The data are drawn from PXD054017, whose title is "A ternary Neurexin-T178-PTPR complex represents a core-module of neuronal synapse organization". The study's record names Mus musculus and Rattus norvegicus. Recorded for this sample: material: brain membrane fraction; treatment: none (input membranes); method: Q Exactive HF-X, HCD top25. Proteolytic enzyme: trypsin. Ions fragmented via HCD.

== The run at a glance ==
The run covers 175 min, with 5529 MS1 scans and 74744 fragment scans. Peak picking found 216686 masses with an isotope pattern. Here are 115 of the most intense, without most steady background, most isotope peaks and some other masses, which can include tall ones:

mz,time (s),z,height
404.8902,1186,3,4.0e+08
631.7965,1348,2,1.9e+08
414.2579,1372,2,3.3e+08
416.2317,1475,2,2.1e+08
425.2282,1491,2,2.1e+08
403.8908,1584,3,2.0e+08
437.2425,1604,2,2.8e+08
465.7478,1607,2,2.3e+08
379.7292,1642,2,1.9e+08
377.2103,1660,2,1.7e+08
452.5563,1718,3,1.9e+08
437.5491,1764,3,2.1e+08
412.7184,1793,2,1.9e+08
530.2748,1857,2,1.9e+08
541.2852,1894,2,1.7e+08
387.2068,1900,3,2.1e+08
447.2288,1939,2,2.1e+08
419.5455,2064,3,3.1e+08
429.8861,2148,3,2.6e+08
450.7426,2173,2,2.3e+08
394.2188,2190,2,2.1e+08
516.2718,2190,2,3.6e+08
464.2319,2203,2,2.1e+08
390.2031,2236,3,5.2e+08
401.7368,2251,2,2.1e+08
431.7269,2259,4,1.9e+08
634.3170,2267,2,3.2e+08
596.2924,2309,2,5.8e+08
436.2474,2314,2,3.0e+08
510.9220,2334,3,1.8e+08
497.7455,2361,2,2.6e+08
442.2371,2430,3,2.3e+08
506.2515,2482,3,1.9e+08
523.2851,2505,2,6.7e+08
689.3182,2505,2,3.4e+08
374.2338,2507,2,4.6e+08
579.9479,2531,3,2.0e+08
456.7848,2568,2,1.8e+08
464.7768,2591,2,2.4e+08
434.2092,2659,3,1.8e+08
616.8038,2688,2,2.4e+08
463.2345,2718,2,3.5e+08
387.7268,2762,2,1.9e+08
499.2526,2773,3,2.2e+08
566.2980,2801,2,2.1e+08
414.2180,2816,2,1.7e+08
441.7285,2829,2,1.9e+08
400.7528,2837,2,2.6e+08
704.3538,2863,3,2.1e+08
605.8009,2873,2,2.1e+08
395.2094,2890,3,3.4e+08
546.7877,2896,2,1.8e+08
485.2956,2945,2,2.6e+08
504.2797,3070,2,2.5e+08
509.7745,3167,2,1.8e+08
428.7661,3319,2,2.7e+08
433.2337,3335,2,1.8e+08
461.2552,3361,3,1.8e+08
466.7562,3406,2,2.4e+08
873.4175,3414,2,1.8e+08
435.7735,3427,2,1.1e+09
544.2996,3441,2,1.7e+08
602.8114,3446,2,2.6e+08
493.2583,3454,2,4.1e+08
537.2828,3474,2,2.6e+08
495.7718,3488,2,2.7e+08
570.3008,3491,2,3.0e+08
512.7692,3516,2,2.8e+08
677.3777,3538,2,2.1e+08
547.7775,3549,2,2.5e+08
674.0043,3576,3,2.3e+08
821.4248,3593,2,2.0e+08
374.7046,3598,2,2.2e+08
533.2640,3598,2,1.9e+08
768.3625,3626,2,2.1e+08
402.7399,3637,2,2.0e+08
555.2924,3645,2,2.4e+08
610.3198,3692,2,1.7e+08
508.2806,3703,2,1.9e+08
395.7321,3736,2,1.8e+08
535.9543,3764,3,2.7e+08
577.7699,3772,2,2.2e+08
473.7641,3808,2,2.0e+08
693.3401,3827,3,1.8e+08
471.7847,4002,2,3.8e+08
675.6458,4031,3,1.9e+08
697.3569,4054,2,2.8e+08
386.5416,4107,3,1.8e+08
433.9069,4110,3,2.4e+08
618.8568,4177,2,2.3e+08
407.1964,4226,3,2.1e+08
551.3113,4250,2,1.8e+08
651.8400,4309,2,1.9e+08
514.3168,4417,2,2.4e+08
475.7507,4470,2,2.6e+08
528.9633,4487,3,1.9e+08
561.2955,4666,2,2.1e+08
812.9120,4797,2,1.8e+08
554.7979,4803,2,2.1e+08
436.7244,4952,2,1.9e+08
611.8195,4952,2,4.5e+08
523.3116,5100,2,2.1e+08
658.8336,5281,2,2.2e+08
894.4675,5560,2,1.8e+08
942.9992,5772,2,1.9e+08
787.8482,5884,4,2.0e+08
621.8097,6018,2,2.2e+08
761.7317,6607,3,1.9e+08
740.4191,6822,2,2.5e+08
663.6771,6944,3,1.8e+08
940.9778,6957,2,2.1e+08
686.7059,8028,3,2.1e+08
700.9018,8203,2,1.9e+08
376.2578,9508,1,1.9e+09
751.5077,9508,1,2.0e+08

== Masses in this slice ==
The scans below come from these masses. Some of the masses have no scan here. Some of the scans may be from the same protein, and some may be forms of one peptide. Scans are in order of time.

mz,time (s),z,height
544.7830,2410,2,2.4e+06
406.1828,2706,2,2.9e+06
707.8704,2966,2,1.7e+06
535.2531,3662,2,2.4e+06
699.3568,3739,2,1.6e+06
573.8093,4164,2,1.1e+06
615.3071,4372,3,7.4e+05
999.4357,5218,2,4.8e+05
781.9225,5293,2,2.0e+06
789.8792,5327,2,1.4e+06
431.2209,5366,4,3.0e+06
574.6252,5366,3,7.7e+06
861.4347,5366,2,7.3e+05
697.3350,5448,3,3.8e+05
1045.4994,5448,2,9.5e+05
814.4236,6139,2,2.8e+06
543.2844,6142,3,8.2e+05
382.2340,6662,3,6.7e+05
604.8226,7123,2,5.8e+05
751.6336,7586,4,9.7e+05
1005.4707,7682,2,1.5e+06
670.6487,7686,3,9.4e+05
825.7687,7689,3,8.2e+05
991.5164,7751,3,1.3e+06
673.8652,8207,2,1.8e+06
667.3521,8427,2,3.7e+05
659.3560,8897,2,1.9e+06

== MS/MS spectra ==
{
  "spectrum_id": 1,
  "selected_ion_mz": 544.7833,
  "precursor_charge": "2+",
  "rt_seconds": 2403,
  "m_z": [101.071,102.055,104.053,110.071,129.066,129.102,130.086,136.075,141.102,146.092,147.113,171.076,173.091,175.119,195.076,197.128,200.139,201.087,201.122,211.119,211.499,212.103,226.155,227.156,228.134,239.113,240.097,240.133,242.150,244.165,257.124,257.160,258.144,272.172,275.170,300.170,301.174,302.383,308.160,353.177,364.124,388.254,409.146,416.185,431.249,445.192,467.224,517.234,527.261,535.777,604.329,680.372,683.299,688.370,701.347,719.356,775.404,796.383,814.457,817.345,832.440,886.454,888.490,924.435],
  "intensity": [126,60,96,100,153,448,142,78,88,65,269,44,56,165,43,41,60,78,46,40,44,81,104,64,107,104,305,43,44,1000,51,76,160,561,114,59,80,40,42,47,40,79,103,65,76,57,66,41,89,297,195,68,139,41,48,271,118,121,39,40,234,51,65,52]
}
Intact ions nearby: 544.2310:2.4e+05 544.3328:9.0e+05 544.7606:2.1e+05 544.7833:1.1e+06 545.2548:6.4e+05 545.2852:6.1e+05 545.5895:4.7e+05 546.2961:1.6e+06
Top hit: QQLDSELQK 0.99
Ion assignments: a1 at 101.071, Imm-E at 102.055, y1-H2O at 129.102, y1-NH3 at 130.086, y1 at 147.113, b2-H2O at 239.113, b2-NH3 at 240.097, b2 at 257.124, y2-H2O at 257.160, y2-NH3 at 258.144, y2 at 275.170, b3-NH3 at 353.177, y3 at 388.254, internal LDSE at 445.192, b4-H2O at 467.224, p-H2O^2+ at 535.777, y5 at 604.329, b6-H2O at 683.299, y6-H2O at 701.347, y6 at 719.356, b7-H2O at 796.383, y7 at 832.440, b8-H2O at 924.435

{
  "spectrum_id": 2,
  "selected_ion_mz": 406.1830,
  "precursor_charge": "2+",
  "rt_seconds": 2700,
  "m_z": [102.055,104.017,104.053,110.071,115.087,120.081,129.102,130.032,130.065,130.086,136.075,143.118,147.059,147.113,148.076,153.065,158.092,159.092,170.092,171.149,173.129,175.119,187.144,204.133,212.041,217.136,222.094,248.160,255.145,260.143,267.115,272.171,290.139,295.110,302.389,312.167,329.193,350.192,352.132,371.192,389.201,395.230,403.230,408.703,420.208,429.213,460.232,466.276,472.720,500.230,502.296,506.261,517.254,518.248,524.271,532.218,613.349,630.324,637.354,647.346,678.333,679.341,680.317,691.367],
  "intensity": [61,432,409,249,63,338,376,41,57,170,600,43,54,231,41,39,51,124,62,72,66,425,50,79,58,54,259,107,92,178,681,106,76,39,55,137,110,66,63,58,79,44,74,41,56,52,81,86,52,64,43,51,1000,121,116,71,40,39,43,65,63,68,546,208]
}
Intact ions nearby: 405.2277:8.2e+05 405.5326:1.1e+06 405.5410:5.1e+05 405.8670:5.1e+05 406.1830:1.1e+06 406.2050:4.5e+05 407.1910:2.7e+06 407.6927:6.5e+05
Top hit: MYGMGPR 0.99
Ion assignments: Imm-M at 104.053, Imm-Y at 136.075, y1-NH3 at 158.092, y1 at 175.119, y2-NH3 at 255.145, a2 at 267.115, y2 at 272.171, b2 at 295.110, y3-NH3 at 312.167, y3 at 329.193, b3 at 352.132, y4 at 460.232, y5-NH3 at 500.230, y5 at 517.254, y5 isotope at 518.248, y6 at 680.317

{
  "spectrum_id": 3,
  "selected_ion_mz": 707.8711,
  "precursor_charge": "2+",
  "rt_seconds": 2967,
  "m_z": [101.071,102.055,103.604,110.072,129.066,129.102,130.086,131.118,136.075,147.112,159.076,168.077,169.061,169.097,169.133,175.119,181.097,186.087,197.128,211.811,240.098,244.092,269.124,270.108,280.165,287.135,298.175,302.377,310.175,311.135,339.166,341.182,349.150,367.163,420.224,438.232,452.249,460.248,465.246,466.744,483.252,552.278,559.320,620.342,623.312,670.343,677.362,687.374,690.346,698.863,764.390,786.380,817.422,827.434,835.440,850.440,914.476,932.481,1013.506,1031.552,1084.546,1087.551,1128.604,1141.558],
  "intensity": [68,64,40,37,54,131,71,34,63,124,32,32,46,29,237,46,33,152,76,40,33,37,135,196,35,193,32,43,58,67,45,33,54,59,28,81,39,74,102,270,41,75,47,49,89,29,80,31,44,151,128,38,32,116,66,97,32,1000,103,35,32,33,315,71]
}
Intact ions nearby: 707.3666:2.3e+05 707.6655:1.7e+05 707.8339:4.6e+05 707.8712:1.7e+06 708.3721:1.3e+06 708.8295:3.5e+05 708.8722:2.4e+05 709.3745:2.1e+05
Top hit: QGTPVPASGPAAAYK 0.99
Ion assignments: a1 at 101.071, y1-H2O at 129.102, y1-NH3 at 130.086, Imm-Y at 136.075, y1 at 147.112, internal GT at 159.076, b2-H2O at 168.077, b2-NH3 at 169.061, internal PA at 169.097, internal PV-CO at 169.133, b2 at 186.087, internal PV at 197.128, b3-H2O at 269.124, b3-NH3 at 270.108, internal TPV-H2O at 280.165, b3 at 287.135, internal TPV at 298.175, y2 at 310.175, b4-NH3 at 367.163, y4 at 452.249, b5-H2O at 465.246, y10^2+ at 466.744, b5 at 483.252, y6 at 620.342, y7 at 677.362, p-H2O^2+ at 698.863, y8 at 764.390, y9-H2O at 817.422, y10-H2O at 914.476, y10 at 932.481, y11 at 1031.552, b13-H2O at 1087.551, y12 at 1128.604

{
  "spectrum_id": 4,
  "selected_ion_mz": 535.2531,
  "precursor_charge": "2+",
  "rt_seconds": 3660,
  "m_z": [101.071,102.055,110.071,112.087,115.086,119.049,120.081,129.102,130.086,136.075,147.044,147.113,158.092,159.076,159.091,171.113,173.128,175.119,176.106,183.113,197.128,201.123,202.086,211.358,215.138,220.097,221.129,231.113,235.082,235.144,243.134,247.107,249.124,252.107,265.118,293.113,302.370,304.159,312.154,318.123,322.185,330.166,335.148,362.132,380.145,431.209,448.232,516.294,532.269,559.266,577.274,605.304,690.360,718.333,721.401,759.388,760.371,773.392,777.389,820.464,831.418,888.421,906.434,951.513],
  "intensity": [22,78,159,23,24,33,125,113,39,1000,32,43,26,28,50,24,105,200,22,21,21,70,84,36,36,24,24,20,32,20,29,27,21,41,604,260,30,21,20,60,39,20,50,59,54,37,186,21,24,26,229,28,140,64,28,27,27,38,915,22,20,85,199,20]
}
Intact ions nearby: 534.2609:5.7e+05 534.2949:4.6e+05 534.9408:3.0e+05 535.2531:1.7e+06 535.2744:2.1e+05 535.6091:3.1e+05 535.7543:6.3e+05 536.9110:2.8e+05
Top hit: not identified

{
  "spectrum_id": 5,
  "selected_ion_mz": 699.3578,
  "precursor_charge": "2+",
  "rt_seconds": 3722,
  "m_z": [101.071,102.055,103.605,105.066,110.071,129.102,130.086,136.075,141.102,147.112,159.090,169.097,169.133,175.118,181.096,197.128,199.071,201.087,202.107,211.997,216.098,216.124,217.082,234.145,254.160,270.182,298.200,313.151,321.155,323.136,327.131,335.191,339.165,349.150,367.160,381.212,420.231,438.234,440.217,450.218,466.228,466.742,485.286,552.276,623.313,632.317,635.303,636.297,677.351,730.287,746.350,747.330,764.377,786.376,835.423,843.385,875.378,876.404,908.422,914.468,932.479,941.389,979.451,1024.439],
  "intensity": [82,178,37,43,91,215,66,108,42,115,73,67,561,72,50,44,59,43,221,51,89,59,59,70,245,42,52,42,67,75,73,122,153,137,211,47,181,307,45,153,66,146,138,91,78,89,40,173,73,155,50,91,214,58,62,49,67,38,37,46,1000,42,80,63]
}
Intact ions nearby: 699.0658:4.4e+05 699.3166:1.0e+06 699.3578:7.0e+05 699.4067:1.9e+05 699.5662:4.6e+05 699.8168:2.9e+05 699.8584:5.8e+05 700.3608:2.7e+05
Against scan 3, this peptide measures about 17.03 Da lighter. Recurring here: scan 3's y1, y7, y8, y10 and y10^2+. Shifted by that mass: scan 3's b5 to 466.228.
Top hit: [Gln->pyro-Glu]-QGTPVPASGPAAAYK 0.99
Ion assignments: Imm-Q at 101.071, y1-H2O at 129.102, y1-NH3 at 130.086, Imm-Y at 136.075, y1 at 147.112, internal ASG at 216.098, internal PASG at 313.151, a4 at 339.165, b4-H2O at 349.150, b4 at 367.160, y3 at 381.212, a5 at 438.234, b5 at 466.228, y10^2+ at 466.742, y7 at 677.351, y8 at 764.377, y9 at 835.423, y10-H2O at 914.468, y10 at 932.479

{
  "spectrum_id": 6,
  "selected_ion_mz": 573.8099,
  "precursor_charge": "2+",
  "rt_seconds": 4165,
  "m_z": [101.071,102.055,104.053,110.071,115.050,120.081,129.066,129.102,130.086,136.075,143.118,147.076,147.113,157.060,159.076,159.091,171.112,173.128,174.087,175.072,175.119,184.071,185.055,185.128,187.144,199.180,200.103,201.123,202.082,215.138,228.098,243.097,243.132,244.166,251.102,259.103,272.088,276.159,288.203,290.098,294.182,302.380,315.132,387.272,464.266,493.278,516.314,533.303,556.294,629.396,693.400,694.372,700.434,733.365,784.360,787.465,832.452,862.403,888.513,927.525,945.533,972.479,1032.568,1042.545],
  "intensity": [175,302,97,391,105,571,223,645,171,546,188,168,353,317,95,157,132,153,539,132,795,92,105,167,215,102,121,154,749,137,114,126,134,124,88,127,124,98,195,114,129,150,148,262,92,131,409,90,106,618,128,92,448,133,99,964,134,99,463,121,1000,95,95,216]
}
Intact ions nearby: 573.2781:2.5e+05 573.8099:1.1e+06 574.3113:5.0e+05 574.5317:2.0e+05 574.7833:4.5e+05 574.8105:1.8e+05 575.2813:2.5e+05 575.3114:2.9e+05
Top hit: NSGTSALEVLR 0.99
Ion assignments: Imm-E at 102.055, internal GT at 159.076, a2 at 174.087, y1 at 175.119, b2-H2O at 184.071, b2-NH3 at 185.055, internal AL at 185.128, b2 at 202.082, internal LE-CO at 215.138, internal LE at 243.132, b3 at 259.103, y2 at 288.203, y3 at 387.272, y9-H2O^2+ at 464.266, y4 at 516.314, y5 at 629.396, y6 at 700.434, y7 at 787.465, y8 at 888.513, y9-H2O at 927.525, y9 at 945.533, y10 at 1032.568

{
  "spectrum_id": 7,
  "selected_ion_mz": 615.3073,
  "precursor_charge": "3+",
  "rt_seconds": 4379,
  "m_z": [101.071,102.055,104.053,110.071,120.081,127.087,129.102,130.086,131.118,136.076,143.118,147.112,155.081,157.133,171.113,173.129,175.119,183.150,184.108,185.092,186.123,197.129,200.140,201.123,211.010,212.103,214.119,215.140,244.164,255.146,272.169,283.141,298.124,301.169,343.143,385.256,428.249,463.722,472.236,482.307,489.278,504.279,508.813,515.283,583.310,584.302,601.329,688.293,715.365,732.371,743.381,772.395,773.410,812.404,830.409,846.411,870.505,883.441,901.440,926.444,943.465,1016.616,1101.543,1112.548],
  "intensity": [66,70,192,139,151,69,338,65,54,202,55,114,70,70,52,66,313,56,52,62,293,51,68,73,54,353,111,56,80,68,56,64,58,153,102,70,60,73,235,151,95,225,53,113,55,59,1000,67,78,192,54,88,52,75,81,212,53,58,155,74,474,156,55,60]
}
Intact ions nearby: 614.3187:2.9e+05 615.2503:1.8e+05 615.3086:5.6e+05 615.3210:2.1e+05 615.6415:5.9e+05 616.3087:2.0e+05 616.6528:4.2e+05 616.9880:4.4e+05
Top hit: AKEVSPMSAPNMPSIER 0.99
Ion assignments: Imm-E at 102.055, Imm-M at 104.053, internal SI-CO at 173.129, y1 at 175.119, internal PN-CO at 184.108, internal SP at 185.092, b2 at 200.140, internal SI at 201.123, internal PN at 212.103, internal APN at 283.141, y5^2+ at 301.169, internal PNM at 343.143, b4 at 428.249, y8-NH3^2+ at 463.722, y8^2+ at 472.236, y4 at 504.279, b5 at 515.283, y5-NH3 at 584.302, y5 at 601.329, y6 at 732.371, b7 at 743.381, b8-H2O at 812.404, b8 at 830.409, y7 at 846.411, b9-H2O at 883.441, b9 at 901.440, y8-NH3 at 926.444, y8 at 943.465, y10 at 1101.543, b11 at 1112.548

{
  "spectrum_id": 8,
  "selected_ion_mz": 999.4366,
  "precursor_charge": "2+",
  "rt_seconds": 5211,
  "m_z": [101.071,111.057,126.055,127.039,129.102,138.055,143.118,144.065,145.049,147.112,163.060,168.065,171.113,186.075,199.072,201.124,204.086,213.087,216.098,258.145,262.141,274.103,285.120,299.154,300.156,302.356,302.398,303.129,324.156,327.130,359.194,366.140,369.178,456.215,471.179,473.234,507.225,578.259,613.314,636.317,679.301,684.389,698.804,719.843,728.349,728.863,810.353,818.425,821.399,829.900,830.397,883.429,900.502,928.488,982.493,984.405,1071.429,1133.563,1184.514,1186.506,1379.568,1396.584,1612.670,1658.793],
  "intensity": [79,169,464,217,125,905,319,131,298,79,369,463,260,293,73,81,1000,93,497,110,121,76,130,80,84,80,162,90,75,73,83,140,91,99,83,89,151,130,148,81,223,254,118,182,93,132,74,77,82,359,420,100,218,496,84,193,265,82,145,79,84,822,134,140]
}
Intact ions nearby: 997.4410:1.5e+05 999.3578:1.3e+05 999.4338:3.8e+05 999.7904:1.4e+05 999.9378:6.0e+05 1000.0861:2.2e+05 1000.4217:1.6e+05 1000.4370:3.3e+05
Top hit: GISQSEPDLSC[Propionamide]MTANMDK 0.90
Ion assignments: Imm-Q at 101.071, y1-H2O at 129.102, a2 at 143.118, y1 at 147.112, b2 at 171.113, b3 at 258.145, y2 at 262.141, internal SQS-H2O at 285.120, internal SQS at 303.129, b4-NH3 at 369.178, b5-NH3 at 456.215, b5 at 473.234, y4 at 507.225, y5 at 578.259, y6 at 679.301, y12^2+ at 698.804, y7 at 810.353, y8 at 984.405, y9 at 1071.429, y10 at 1184.514, y12-NH3 at 1379.568, y12 at 1396.584, y14 at 1612.670

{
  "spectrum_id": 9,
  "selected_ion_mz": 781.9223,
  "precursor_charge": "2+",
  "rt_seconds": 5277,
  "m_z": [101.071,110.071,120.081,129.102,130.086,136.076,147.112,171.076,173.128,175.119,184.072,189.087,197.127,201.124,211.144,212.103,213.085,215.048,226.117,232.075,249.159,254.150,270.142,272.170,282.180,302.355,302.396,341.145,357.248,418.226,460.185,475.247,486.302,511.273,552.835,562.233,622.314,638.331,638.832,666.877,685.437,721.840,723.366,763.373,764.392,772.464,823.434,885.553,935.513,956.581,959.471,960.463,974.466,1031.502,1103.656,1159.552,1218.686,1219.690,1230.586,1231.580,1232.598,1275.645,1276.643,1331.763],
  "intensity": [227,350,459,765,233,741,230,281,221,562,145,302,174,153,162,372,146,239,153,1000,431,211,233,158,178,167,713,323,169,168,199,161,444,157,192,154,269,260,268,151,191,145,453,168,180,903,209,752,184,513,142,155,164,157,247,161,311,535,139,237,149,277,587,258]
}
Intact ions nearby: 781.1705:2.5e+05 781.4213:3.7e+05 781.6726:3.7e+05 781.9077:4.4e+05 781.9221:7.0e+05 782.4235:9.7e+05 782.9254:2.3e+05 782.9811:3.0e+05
Top hit: AC[Carbamidomethyl]IDFAISAKPLTR 0.99
Ion assignments: Imm-F at 120.081, y1 at 175.119, b2 at 232.075, b4 at 460.185, y4 at 486.302, y6 at 685.437, y7 at 772.464, y8 at 885.553, y9 at 956.581, y10 at 1103.656, y11 at 1218.686, y12 at 1331.763

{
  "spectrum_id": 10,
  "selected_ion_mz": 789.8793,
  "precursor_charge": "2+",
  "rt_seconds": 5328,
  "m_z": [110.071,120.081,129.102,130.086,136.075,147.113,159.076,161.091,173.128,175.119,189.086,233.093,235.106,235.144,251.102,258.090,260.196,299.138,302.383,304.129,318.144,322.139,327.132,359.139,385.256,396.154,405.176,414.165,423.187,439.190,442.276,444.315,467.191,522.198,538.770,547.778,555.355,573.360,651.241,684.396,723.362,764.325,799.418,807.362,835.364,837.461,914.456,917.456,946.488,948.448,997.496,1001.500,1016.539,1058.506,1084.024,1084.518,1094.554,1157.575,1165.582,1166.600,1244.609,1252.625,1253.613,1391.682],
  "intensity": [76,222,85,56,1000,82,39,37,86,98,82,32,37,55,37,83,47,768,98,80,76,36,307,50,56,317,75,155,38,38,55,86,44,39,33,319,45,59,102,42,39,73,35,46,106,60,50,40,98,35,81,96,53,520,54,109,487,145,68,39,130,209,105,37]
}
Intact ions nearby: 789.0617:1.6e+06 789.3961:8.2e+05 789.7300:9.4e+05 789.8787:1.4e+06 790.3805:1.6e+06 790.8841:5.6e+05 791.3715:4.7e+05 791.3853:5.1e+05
Top hit: YYSAPC[Carbamidomethyl]TYELALK 0.99
Ion assignments: y1-H2O at 129.102, y1-NH3 at 130.086, Imm-Y at 136.075, y1 at 147.113, internal SA at 159.076, internal YS-H2O at 233.093, internal YS at 251.102, internal PC[Carbamidomethyl] at 258.090, y2 at 260.196, a2 at 299.138, internal YSA-H2O at 304.129, internal YSA at 322.139, b2 at 327.132, internal PC[Carbamidomethyl]T at 359.139, b3-H2O at 396.154, b3 at 414.165, y4 at 444.315, b4-H2O at 467.191, internal PC[Carbamidomethyl]TY at 522.198, y9-H2O^2+ at 538.770, y9^2+ at 547.778, y5-H2O at 555.355, y5 at 573.360, internal PC[Carbamidomethyl]TYE at 651.241, internal PC[Carbamidomethyl]TYEL at 764.325, y7 at 837.461, y8 at 997.496, y9 at 1094.554, y10 at 1165.582, y10 isotope at 1166.600, y11 at 1252.625, y11 isotope at 1253.613

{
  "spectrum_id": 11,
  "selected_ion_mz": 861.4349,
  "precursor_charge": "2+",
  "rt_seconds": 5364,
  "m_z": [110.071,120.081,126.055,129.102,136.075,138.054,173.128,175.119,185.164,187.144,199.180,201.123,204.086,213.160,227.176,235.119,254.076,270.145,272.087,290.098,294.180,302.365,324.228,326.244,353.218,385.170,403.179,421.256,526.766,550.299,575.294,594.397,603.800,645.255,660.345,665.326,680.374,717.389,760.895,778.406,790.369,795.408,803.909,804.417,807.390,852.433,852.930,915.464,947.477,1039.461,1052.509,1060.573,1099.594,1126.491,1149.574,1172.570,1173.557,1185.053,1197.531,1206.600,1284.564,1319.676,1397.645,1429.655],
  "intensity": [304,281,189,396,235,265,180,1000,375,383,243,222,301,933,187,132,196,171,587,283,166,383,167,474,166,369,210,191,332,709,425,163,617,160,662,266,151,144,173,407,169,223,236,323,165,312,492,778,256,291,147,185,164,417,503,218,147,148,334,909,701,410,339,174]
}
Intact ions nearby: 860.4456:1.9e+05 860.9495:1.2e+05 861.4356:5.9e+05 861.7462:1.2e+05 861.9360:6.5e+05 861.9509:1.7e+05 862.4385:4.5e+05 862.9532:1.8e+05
Top hit: DSSILGPHHLDEFVR 0.99
Ion assignments: Imm-H at 110.071, Imm-F at 120.081, internal SI-CO at 173.128, y1 at 175.119, internal IL-CO at 199.180, internal SI at 201.123, internal IL at 227.176, internal PH at 235.119, b3-H2O at 272.087, b3 at 290.098, b4-H2O at 385.170, b4 at 403.179, y3 at 421.256, y8^2+ at 526.766, y4 at 550.299, y9^2+ at 575.294, y10^2+ at 603.800, y11^2+ at 660.345, y5 at 665.326, y6 at 778.406, y14-NH3^2+ at 795.408, y14^2+ at 803.909, y14^2+ isotope at 804.417, b8 at 807.390, p-H2O^2+ at 852.433, p-NH3^2+ at 852.930, y7 at 915.464, y8 at 1052.509, y9 at 1149.574, b11 at 1172.570, b11 isotope at 1173.557, y10 at 1206.600, y11 at 1319.676

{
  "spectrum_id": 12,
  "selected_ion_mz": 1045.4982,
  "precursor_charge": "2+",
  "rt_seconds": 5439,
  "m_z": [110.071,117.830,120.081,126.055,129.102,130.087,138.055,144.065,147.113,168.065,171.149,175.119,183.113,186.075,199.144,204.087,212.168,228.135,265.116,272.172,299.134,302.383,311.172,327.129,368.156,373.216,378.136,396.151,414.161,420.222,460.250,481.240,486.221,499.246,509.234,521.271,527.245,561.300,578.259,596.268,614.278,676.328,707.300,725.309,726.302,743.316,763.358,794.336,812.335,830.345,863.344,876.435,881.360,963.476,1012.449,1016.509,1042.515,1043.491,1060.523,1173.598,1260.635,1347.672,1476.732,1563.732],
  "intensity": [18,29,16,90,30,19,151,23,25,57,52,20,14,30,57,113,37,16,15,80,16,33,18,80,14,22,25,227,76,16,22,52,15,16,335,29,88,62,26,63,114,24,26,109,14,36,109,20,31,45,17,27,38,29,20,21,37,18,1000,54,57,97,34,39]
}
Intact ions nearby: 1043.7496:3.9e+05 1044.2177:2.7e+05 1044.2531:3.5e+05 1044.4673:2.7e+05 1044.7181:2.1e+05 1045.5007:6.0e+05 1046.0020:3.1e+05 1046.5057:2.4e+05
Top hit: [Gln->pyro-Glu]-QGTGSLSESSIPSISDTSTPR 0.99
Ion assignments: y1 at 175.119, y2 at 272.172, a4 at 299.134, b4 at 327.129, y3 at 373.216, b5-H2O at 396.151, b5 at 414.161, y4 at 460.250, a6 at 499.246, b6-H2O at 509.234, b6 at 527.245, y5 at 561.300, b7-H2O at 596.268, b7 at 614.278, y6 at 676.328, b8-H2O at 725.309, b8-NH3 at 726.302, b8 at 743.316, y7 at 763.358, b9-H2O at 812.335, b9 at 830.345, y8 at 876.435, y9 at 963.476, b11-H2O at 1012.449, y10-H2O at 1042.515, y10-NH3 at 1043.491, y10 at 1060.523, y11 at 1173.598, y12 at 1260.635, y13 at 1347.672, y14 at 1476.732, y15 at 1563.732

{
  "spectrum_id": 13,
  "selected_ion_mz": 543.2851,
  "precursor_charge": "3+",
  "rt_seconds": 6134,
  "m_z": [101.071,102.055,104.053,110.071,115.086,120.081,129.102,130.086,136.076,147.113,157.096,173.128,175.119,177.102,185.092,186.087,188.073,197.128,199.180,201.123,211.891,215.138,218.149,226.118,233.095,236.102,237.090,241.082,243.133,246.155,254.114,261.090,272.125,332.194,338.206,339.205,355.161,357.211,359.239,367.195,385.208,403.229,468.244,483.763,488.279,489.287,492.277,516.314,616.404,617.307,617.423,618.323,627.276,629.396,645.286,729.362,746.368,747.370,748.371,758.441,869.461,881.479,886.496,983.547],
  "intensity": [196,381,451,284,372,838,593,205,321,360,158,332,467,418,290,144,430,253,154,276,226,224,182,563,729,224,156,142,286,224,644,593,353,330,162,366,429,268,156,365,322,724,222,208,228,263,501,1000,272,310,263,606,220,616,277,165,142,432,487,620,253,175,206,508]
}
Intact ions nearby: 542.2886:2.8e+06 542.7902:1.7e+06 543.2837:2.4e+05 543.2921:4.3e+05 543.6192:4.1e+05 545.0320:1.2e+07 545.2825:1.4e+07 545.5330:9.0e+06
Top hit: MEPSSLPQEIIANAK 0.99
Ion assignments: Imm-Q at 101.071, Imm-E at 102.055, Imm-M at 104.053, y1-H2O at 129.102, y1-NH3 at 130.086, y1 at 147.113, y2-NH3 at 201.123, y2 at 218.149, a2 at 233.095, internal PSS-H2O at 254.114, b2 at 261.090, internal PSS at 272.125, y3 at 332.194, internal LPQ at 339.205, internal PQE at 355.161, internal PSSL at 385.208, y4 at 403.229, internal LPQE at 468.244, y9-NH3^2+ at 483.763, y9^2+ at 492.277, y5 at 516.314, b6-H2O at 627.276, y6 at 629.396, b6 at 645.286, y7 at 758.441, y8-NH3 at 869.461, y8 at 886.496, y9 at 983.547

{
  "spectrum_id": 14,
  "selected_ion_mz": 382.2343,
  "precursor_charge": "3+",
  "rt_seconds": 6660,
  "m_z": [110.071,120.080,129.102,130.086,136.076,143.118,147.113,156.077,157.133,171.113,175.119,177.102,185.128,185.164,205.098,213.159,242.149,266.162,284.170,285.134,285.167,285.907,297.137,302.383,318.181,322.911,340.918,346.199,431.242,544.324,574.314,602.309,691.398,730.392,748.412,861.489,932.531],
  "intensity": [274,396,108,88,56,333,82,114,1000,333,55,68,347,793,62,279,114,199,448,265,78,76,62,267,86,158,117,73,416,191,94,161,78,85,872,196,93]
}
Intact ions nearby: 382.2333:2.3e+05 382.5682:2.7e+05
Top hit: IVALGFIFHK 0.99
Ion assignments: Imm-H at 110.071, Imm-F at 120.080, y1-H2O at 129.102, y1-NH3 at 130.086, internal VA-CO at 143.118, y1 at 147.113, internal AL-CO at 157.133, internal VA at 171.113, internal GF-CO at 177.102, internal AL at 185.128, a2 at 185.164, internal GF at 205.098, b2 at 213.159, internal ALG at 242.149, y2-H2O at 266.162, y2 at 284.170, internal FH at 285.134, internal LGF at 318.181, y5^2+ at 346.199, y3 at 431.242, y4 at 544.324, y5 at 691.398, y6 at 748.412, y8 at 932.531

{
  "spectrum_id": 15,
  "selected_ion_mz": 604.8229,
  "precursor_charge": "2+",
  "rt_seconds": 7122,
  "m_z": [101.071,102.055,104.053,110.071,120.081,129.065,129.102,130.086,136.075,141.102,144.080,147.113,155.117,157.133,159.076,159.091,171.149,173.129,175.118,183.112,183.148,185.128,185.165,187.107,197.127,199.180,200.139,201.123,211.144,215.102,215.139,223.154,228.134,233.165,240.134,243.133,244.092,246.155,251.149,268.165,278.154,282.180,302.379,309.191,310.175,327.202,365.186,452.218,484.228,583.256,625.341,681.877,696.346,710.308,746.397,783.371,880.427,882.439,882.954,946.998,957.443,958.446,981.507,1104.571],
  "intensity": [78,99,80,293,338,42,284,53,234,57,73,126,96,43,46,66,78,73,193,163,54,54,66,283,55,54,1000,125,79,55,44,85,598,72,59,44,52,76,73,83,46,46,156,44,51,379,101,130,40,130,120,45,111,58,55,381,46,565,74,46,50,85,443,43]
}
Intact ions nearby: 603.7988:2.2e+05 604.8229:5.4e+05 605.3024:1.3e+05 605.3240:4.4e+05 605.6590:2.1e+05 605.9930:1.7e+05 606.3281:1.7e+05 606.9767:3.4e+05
Top hit: NLVVSLMSSMK 0.99
Ion assignments: Imm-M at 104.053, y1-H2O at 129.102, y1-NH3 at 130.086, y1 at 147.113, internal SL-CO at 173.129, internal SL-H2O at 183.112, internal VS at 187.107, a2 at 200.139, internal SL at 201.123, b2 at 228.134, y2 at 278.154, b3-H2O at 309.191, b3-NH3 at 310.175, b3 at 327.202, y3 at 365.186, y4 at 452.218, y5 at 583.256, y6 at 696.346, y7 at 783.371, y8 at 882.439, y9 at 981.507

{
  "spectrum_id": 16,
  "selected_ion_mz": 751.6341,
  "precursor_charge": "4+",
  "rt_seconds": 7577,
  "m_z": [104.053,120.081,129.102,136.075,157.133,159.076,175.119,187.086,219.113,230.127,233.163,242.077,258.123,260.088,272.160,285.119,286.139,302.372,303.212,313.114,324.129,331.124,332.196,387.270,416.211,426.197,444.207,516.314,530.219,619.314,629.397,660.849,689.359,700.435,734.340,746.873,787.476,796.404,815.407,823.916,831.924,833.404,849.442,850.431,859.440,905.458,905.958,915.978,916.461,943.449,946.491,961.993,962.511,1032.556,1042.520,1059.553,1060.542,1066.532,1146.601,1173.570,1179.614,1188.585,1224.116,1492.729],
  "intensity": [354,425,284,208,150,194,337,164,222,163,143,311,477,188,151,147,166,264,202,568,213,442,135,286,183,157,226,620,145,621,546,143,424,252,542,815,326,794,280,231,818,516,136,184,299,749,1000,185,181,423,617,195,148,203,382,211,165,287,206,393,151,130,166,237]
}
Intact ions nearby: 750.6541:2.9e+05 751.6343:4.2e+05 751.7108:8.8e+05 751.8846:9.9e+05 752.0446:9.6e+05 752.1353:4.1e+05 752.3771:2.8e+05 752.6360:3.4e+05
Relative to scan 6, this peptide measures about 1856.90 Da heavier. Recurring here: that scan's y1, y3, y4, y5 and y6.
Top hit: AWIDKAEEVMLAEENKNSGTSALEVLR 0.99
Ion assignments: Imm-M at 104.053, y1 at 175.119, a2 at 230.127, b2 at 258.123, internal SAL at 272.160, y3 at 387.270, internal DKAE at 444.207, y4 at 516.314, y5 at 629.397, y6 at 700.435, b7-H2O at 796.404, y15-NH3^2+ at 815.407, y15^2+ at 823.916, y16-H2O^2+ at 850.431, y16^2+ at 859.440, y17^2+ at 915.978, b8 at 943.449, b9 at 1042.520, y11 at 1146.601, b10 at 1173.570

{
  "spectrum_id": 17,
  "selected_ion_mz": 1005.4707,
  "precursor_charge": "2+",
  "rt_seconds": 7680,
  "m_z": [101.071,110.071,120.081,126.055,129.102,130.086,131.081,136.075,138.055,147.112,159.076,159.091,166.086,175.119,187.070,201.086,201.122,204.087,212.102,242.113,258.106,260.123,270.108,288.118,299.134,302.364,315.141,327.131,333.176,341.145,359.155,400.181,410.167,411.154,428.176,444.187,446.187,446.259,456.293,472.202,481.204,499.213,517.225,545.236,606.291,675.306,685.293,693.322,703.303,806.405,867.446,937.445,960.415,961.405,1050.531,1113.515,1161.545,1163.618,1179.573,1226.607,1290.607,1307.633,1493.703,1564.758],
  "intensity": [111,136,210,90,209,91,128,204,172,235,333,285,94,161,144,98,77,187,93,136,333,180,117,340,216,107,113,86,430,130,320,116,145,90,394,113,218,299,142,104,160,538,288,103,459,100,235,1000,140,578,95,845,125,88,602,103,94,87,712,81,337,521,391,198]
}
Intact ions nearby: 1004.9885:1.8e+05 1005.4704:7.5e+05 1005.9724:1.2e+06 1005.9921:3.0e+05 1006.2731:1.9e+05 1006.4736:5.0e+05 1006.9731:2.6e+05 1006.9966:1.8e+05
Top hit: SATGEAWQEIMLSC[Carbamidomethyl]LGEK 0.99
Ion assignments: Imm-Q at 101.071, y1-H2O at 129.102, y1-NH3 at 130.086, a2 at 131.081, y1 at 147.112, b2 at 159.076, Imm-W at 159.091, internal GE at 187.070, internal EA at 201.086, internal LS at 201.122, b3-H2O at 242.113, internal QE at 258.106, b3 at 260.123, internal TGE-H2O at 270.108, internal TGE at 288.118, b4-H2O at 299.134, internal WQ at 315.141, y3 at 333.176, internal ATGE at 359.155, b5-H2O at 428.176, internal WQE at 444.187, b5 at 446.187, y4 at 446.259, b6-H2O at 499.213, b6 at 517.225, y5 at 606.291, y6-H2O at 675.306, b7-H2O at 685.293, y6 at 693.322, b7 at 703.303, y7 at 806.405, y8 at 937.445, y9 at 1050.531, y10 at 1179.573, y11-NH3 at 1290.607, y11 at 1307.633, y12 at 1493.703, y13 at 1564.758

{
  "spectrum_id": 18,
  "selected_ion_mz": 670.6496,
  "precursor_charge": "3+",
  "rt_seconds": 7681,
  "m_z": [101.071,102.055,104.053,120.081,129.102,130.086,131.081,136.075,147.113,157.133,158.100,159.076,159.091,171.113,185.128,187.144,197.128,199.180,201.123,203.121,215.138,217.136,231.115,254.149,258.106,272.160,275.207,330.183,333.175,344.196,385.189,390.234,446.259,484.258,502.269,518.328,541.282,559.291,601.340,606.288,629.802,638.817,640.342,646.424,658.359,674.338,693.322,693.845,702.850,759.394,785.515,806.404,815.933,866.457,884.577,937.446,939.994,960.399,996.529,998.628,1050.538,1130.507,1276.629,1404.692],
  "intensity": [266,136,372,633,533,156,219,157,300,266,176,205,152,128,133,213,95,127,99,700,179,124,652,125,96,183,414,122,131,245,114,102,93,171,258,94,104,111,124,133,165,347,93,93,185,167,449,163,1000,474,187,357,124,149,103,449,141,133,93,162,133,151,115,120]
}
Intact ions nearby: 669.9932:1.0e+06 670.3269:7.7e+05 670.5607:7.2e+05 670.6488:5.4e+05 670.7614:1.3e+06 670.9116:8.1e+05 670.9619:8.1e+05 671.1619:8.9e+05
The same neutral mass as scan 17, in a different charge state and at about the same time. Recurring here: that scan's y1, y3, y4, y5, y6, y7, y8 and y9.
Top hit: SATGEAWQEIMLSC[Carbamidomethyl]LGEK 0.99
Ion assignments: Imm-Q at 101.071, Imm-E at 102.055, Imm-M at 104.053, y1-H2O at 129.102, y1-NH3 at 130.086, a2 at 131.081, y1 at 147.113, b2 at 159.076, Imm-W at 159.091, internal GEA at 258.106, y3 at 333.175, y4 at 446.259, y5 at 606.288, y6 at 693.322, y7 at 806.404, y8 at 937.446, b9 at 960.399, y9 at 1050.538

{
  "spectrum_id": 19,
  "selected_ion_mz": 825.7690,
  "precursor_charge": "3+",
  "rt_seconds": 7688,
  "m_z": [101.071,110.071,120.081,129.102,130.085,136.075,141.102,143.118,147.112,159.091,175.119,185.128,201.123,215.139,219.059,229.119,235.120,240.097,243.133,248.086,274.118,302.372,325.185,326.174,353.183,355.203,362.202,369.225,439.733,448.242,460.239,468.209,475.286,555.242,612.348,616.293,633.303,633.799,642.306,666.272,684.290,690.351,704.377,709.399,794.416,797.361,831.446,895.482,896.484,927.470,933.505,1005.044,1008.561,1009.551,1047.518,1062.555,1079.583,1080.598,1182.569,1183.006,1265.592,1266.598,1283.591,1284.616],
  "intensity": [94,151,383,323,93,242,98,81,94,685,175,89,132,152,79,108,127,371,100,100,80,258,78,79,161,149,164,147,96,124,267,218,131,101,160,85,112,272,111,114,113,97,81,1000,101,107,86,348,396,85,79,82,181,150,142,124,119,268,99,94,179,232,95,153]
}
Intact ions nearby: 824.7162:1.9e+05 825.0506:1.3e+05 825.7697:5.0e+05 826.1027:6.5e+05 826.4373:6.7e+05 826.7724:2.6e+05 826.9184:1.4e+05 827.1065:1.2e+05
Top hit: [Gln->pyro-Glu]-QQLDSELQKETLAIWPHLSQK 0.99
Ion assignments: Imm-Q at 101.071, Imm-H at 110.071, y1-H2O at 129.102, y1-NH3 at 130.085, y1 at 147.112, Imm-W at 159.091, internal LA at 185.128, internal LS at 201.123, internal TL at 215.139, internal LD at 229.119, internal PH at 235.120, b2 at 240.097, internal EL at 243.133, a3 at 325.185, b3 at 353.183, y6^2+ at 355.203, y3 at 362.202, y7-NH3^2+ at 439.733, y7^2+ at 448.242, b4 at 468.209, y4 at 475.286, b5 at 555.242, y5 at 612.348, b11-H2O^2+ at 633.303, b11-NH3^2+ at 633.799, b11^2+ at 642.306, b6-H2O at 666.272, b6 at 684.290, b12-NH3^2+ at 690.351, y6 at 709.399, b7 at 797.361, y14-NH3^2+ at 831.446, y7 at 895.482, y7 isotope at 896.484, y8 at 1008.561, y8 isotope at 1009.551, y9-NH3 at 1062.555, y9 at 1079.583, b10 at 1182.569, b11-H2O at 1265.592, b11-NH3 at 1266.598, b11 at 1283.591

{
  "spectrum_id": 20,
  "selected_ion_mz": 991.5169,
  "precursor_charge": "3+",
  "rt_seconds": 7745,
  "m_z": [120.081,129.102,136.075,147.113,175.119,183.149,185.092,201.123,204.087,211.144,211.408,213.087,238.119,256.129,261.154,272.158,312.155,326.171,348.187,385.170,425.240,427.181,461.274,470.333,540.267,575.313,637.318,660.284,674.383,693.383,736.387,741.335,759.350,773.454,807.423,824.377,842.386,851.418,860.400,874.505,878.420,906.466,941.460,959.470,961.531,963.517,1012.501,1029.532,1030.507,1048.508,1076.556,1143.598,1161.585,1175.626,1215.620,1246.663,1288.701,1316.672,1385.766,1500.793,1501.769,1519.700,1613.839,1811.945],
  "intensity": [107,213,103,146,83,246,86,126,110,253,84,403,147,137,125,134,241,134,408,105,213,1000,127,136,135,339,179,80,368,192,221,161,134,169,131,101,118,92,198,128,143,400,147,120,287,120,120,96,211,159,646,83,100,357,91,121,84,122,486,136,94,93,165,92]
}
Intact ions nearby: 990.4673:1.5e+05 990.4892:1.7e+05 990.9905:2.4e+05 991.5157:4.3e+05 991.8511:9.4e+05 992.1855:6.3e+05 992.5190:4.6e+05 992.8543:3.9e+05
Top hit: ATTESTSVTVAIPDVDPLVDSTVVNISNK 0.99
Ion assignments: y1-H2O at 129.102, y1 at 147.113, internal IP-CO at 183.149, internal PD-CO at 185.092, internal VT at 201.123, internal IP at 211.144, internal PD at 213.087, b3-H2O at 256.129, y2 at 261.154, internal TVA at 272.158, internal PDV at 312.155, internal IPD at 326.171, y3 at 348.187, b4-H2O at 385.170, internal IPDV at 425.240, internal PDVD at 427.181, y4 at 461.274, y5 at 575.313, internal PDVDPL at 637.318, b7-H2O at 660.284, y6 at 674.383, y13^2+ at 693.383, b8-H2O at 759.350, y7 at 773.454, b9-H2O at 860.400, y8 at 874.505, b9 at 878.420, y17^2+ at 906.466, b10-H2O at 959.470, y9 at 961.531, b11-H2O at 1030.507, b11 at 1048.508, y10 at 1076.556, b12-H2O at 1143.598, b12 at 1161.585, y11 at 1175.626, y12 at 1288.701, y13 at 1385.766, y14 at 1500.793, y17 at 1811.945

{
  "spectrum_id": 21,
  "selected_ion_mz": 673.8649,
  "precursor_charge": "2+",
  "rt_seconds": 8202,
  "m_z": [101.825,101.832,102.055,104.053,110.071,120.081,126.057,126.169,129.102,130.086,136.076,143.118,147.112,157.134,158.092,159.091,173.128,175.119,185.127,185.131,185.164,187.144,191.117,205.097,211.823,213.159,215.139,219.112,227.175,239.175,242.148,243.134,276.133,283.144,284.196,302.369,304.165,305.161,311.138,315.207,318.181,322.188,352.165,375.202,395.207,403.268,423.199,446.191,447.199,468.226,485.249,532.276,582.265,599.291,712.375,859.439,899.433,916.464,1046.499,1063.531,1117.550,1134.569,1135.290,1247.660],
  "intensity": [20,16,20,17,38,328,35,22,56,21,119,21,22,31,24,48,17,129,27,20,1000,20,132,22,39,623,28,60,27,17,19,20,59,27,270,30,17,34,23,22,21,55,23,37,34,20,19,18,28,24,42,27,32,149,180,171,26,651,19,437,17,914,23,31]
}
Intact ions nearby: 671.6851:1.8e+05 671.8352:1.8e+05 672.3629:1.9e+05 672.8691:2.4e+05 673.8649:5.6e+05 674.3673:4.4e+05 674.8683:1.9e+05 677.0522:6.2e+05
Top hit: VIAFGFLNYFR 0.99
Ion assignments: Imm-F at 120.081, Imm-Y at 136.076, internal IA-CO at 157.134, y1-NH3 at 158.092, y1 at 175.119, internal IA at 185.127, a2 at 185.164, internal AF-CO at 191.117, internal FG at 205.097, b2 at 213.159, internal AF at 219.112, internal AFG at 276.133, internal YF-CO at 283.144, b3 at 284.196, y2-NH3 at 305.161, internal YF at 311.138, internal GFL at 318.181, y2 at 322.188, internal FGF at 352.165, internal FLN at 375.202, internal AFGF at 423.199, y3-NH3 at 468.226, y3 at 485.249, y8^2+ at 532.276, y4-NH3 at 582.265, y4 at 599.291, y5 at 712.375, y6 at 859.439, y7-NH3 at 899.433, y7 at 916.464, y8-NH3 at 1046.499, y8 at 1063.531, y9-NH3 at 1117.550, y9 at 1134.569, y10 at 1247.660

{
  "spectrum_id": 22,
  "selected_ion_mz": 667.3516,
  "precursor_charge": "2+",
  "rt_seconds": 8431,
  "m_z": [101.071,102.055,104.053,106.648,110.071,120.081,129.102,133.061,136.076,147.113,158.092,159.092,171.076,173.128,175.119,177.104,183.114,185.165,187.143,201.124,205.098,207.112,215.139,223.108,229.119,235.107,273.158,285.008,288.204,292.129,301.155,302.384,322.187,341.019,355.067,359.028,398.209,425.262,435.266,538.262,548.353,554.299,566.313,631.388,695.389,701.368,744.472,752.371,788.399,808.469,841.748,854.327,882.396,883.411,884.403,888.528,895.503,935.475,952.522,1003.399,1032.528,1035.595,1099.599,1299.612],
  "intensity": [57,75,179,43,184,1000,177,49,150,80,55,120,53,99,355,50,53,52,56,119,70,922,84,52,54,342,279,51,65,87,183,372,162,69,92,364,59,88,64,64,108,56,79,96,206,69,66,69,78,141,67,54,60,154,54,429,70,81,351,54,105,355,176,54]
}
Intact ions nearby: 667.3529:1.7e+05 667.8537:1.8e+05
Top hit: SFFGSLM[Oxidation]LLFR 0.99
Ion assignments: Imm-M at 104.053, Imm-F at 120.081, y1-NH3 at 158.092, internal SL-CO at 173.128, y1 at 175.119, internal FG-CO at 177.104, internal SL-H2O at 183.114, internal SL at 201.124, internal FG at 205.098, a2 at 207.112, b2 at 235.107, internal FGS at 292.129, y2 at 322.187, y3 at 435.266, y4 at 548.353, y5-CH4SO at 631.388, y5 at 695.389, y6-CH4SO at 744.472, y6 at 808.469, y8-CH4SO at 888.528, y7 at 895.503, y8 at 952.522, y9-CH4SO at 1035.595, y9 at 1099.599

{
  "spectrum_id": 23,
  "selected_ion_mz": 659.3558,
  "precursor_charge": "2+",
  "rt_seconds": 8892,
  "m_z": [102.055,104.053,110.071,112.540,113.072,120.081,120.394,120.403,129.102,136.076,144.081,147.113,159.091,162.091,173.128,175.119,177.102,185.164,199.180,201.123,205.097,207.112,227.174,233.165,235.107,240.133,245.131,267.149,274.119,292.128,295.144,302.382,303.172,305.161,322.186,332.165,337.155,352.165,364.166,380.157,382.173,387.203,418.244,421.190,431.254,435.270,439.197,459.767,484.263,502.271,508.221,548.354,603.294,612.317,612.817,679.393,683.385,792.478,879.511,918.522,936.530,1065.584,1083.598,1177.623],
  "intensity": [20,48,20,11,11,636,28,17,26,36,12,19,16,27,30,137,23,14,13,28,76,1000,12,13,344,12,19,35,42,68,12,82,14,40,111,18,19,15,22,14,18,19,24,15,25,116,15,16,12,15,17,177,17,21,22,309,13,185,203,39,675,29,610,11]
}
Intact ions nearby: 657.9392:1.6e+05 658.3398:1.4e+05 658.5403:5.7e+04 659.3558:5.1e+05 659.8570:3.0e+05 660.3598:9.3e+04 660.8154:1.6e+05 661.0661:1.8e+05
Compared with scan 22, this peptide measures about 15.99 Da lighter. The peaks in common include that scan's b2, y1, y2, y3 and y4. Moved by the same mass: that scan's y5 to 679.393, y6 to 792.478, y7 to 879.511, y8 to 936.530, y9 to 1083.598.
Top hit: SFFGSLMLLFR 0.99
Ion assignments: Imm-M at 104.053, Imm-F at 120.081, internal SL-CO at 173.128, y1 at 175.119, internal FG-CO at 177.102, internal LL-CO at 199.180, internal SL at 201.123, internal FG at 205.097, a2 at 207.112, internal LL at 227.174, b2 at 235.107, internal LM at 245.131, internal FF-CO at 267.149, internal FGS-H2O at 274.119, internal FGS at 292.128, internal FF at 295.144, y2-NH3 at 305.161, y2 at 322.186, internal SLM at 332.165, internal FFG at 352.165, b3-H2O at 364.166, b3 at 382.173, y3-NH3 at 418.244, b4-H2O at 421.190, y7-H2O^2+ at 431.254, y3 at 435.270, b4 at 439.197, y8-H2O^2+ at 459.767, b5-H2O at 508.221, y4 at 548.354, y5 at 679.393, y6 at 792.478, y7 at 879.511, y8-H2O at 918.522, y8 at 936.530, y9-H2O at 1065.584, y9 at 1083.598

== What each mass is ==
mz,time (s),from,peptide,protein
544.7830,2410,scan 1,QQLDSELQK,Cacna1e
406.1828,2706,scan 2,MYGMGPR,Cacna1e
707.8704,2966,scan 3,QGTPVPASGPAAAYK,Cacna1e
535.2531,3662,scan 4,unassigned,-
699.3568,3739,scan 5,[Gln->pyro-Glu]-QGTPVPASGPAAAYK,Cacna1e
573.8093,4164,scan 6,NSGTSALEVLR,Cacna1e
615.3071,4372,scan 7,AKEVSPMSAPNMPSIER,Cacna1e
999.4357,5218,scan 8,GISQSEPDLSC[Propionamide]MTANMDK,Cacna1e
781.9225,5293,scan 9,AC[Carbamidomethyl]IDFAISAKPLTR,Cacna1e (or a close relative)
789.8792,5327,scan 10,YYSAPC[Carbamidomethyl]TYELALK,a variant or close relative of Cacna1e
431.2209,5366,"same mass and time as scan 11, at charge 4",DSSILGPHHLDEFVR,Cacna1e
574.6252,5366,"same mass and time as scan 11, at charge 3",DSSILGPHHLDEFVR,Cacna1e
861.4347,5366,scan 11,DSSILGPHHLDEFVR,Cacna1e
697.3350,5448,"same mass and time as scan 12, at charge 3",[Gln->pyro-Glu]-QGTGSLSESSIPSISDTSTPR,Cacna1e
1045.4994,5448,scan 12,[Gln->pyro-Glu]-QGTGSLSESSIPSISDTSTPR,Cacna1e
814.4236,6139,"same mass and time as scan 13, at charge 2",MEPSSLPQEIIANAK,Cacna1e
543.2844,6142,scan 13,MEPSSLPQEIIANAK,Cacna1e
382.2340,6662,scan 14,IVALGFIFHK,Cacna1e
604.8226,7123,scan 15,NLVVSLMSSMK,Cacna1e
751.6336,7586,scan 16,AWIDKAEEVMLAEENKNSGTSALEVLR,Cacna1e
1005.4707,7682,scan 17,SATGEAWQEIMLSC[Carbamidomethyl]LGEK,Cacna1e
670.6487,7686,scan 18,SATGEAWQEIMLSC[Carbamidomethyl]LGEK,Cacna1e
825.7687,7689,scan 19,[Gln->pyro-Glu]-QQLDSELQKETLAIWPHLSQK,Cacna1e
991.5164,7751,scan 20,ATTESTSVTVAIPDVDPLVDSTVVNISNK,Cacna1e
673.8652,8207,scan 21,VIAFGFLNYFR,Cacna1e
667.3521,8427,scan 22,SFFGSLM[Oxidation]LLFR,Cacna1e
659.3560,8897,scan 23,SFFGSLMLLFR,Cacna1e

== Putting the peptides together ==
- Scans 1, 2, 3, 5, 6, 7, 8, 9, 10, 11, 12, 13, 14, 15, 16, 17, 18, 19, 20, 21, 22 and 23: 19 peptides of Voltage-dependent R-type calcium channel subunit alpha-1E (Cacna1e, Q61290) or of its close relatives.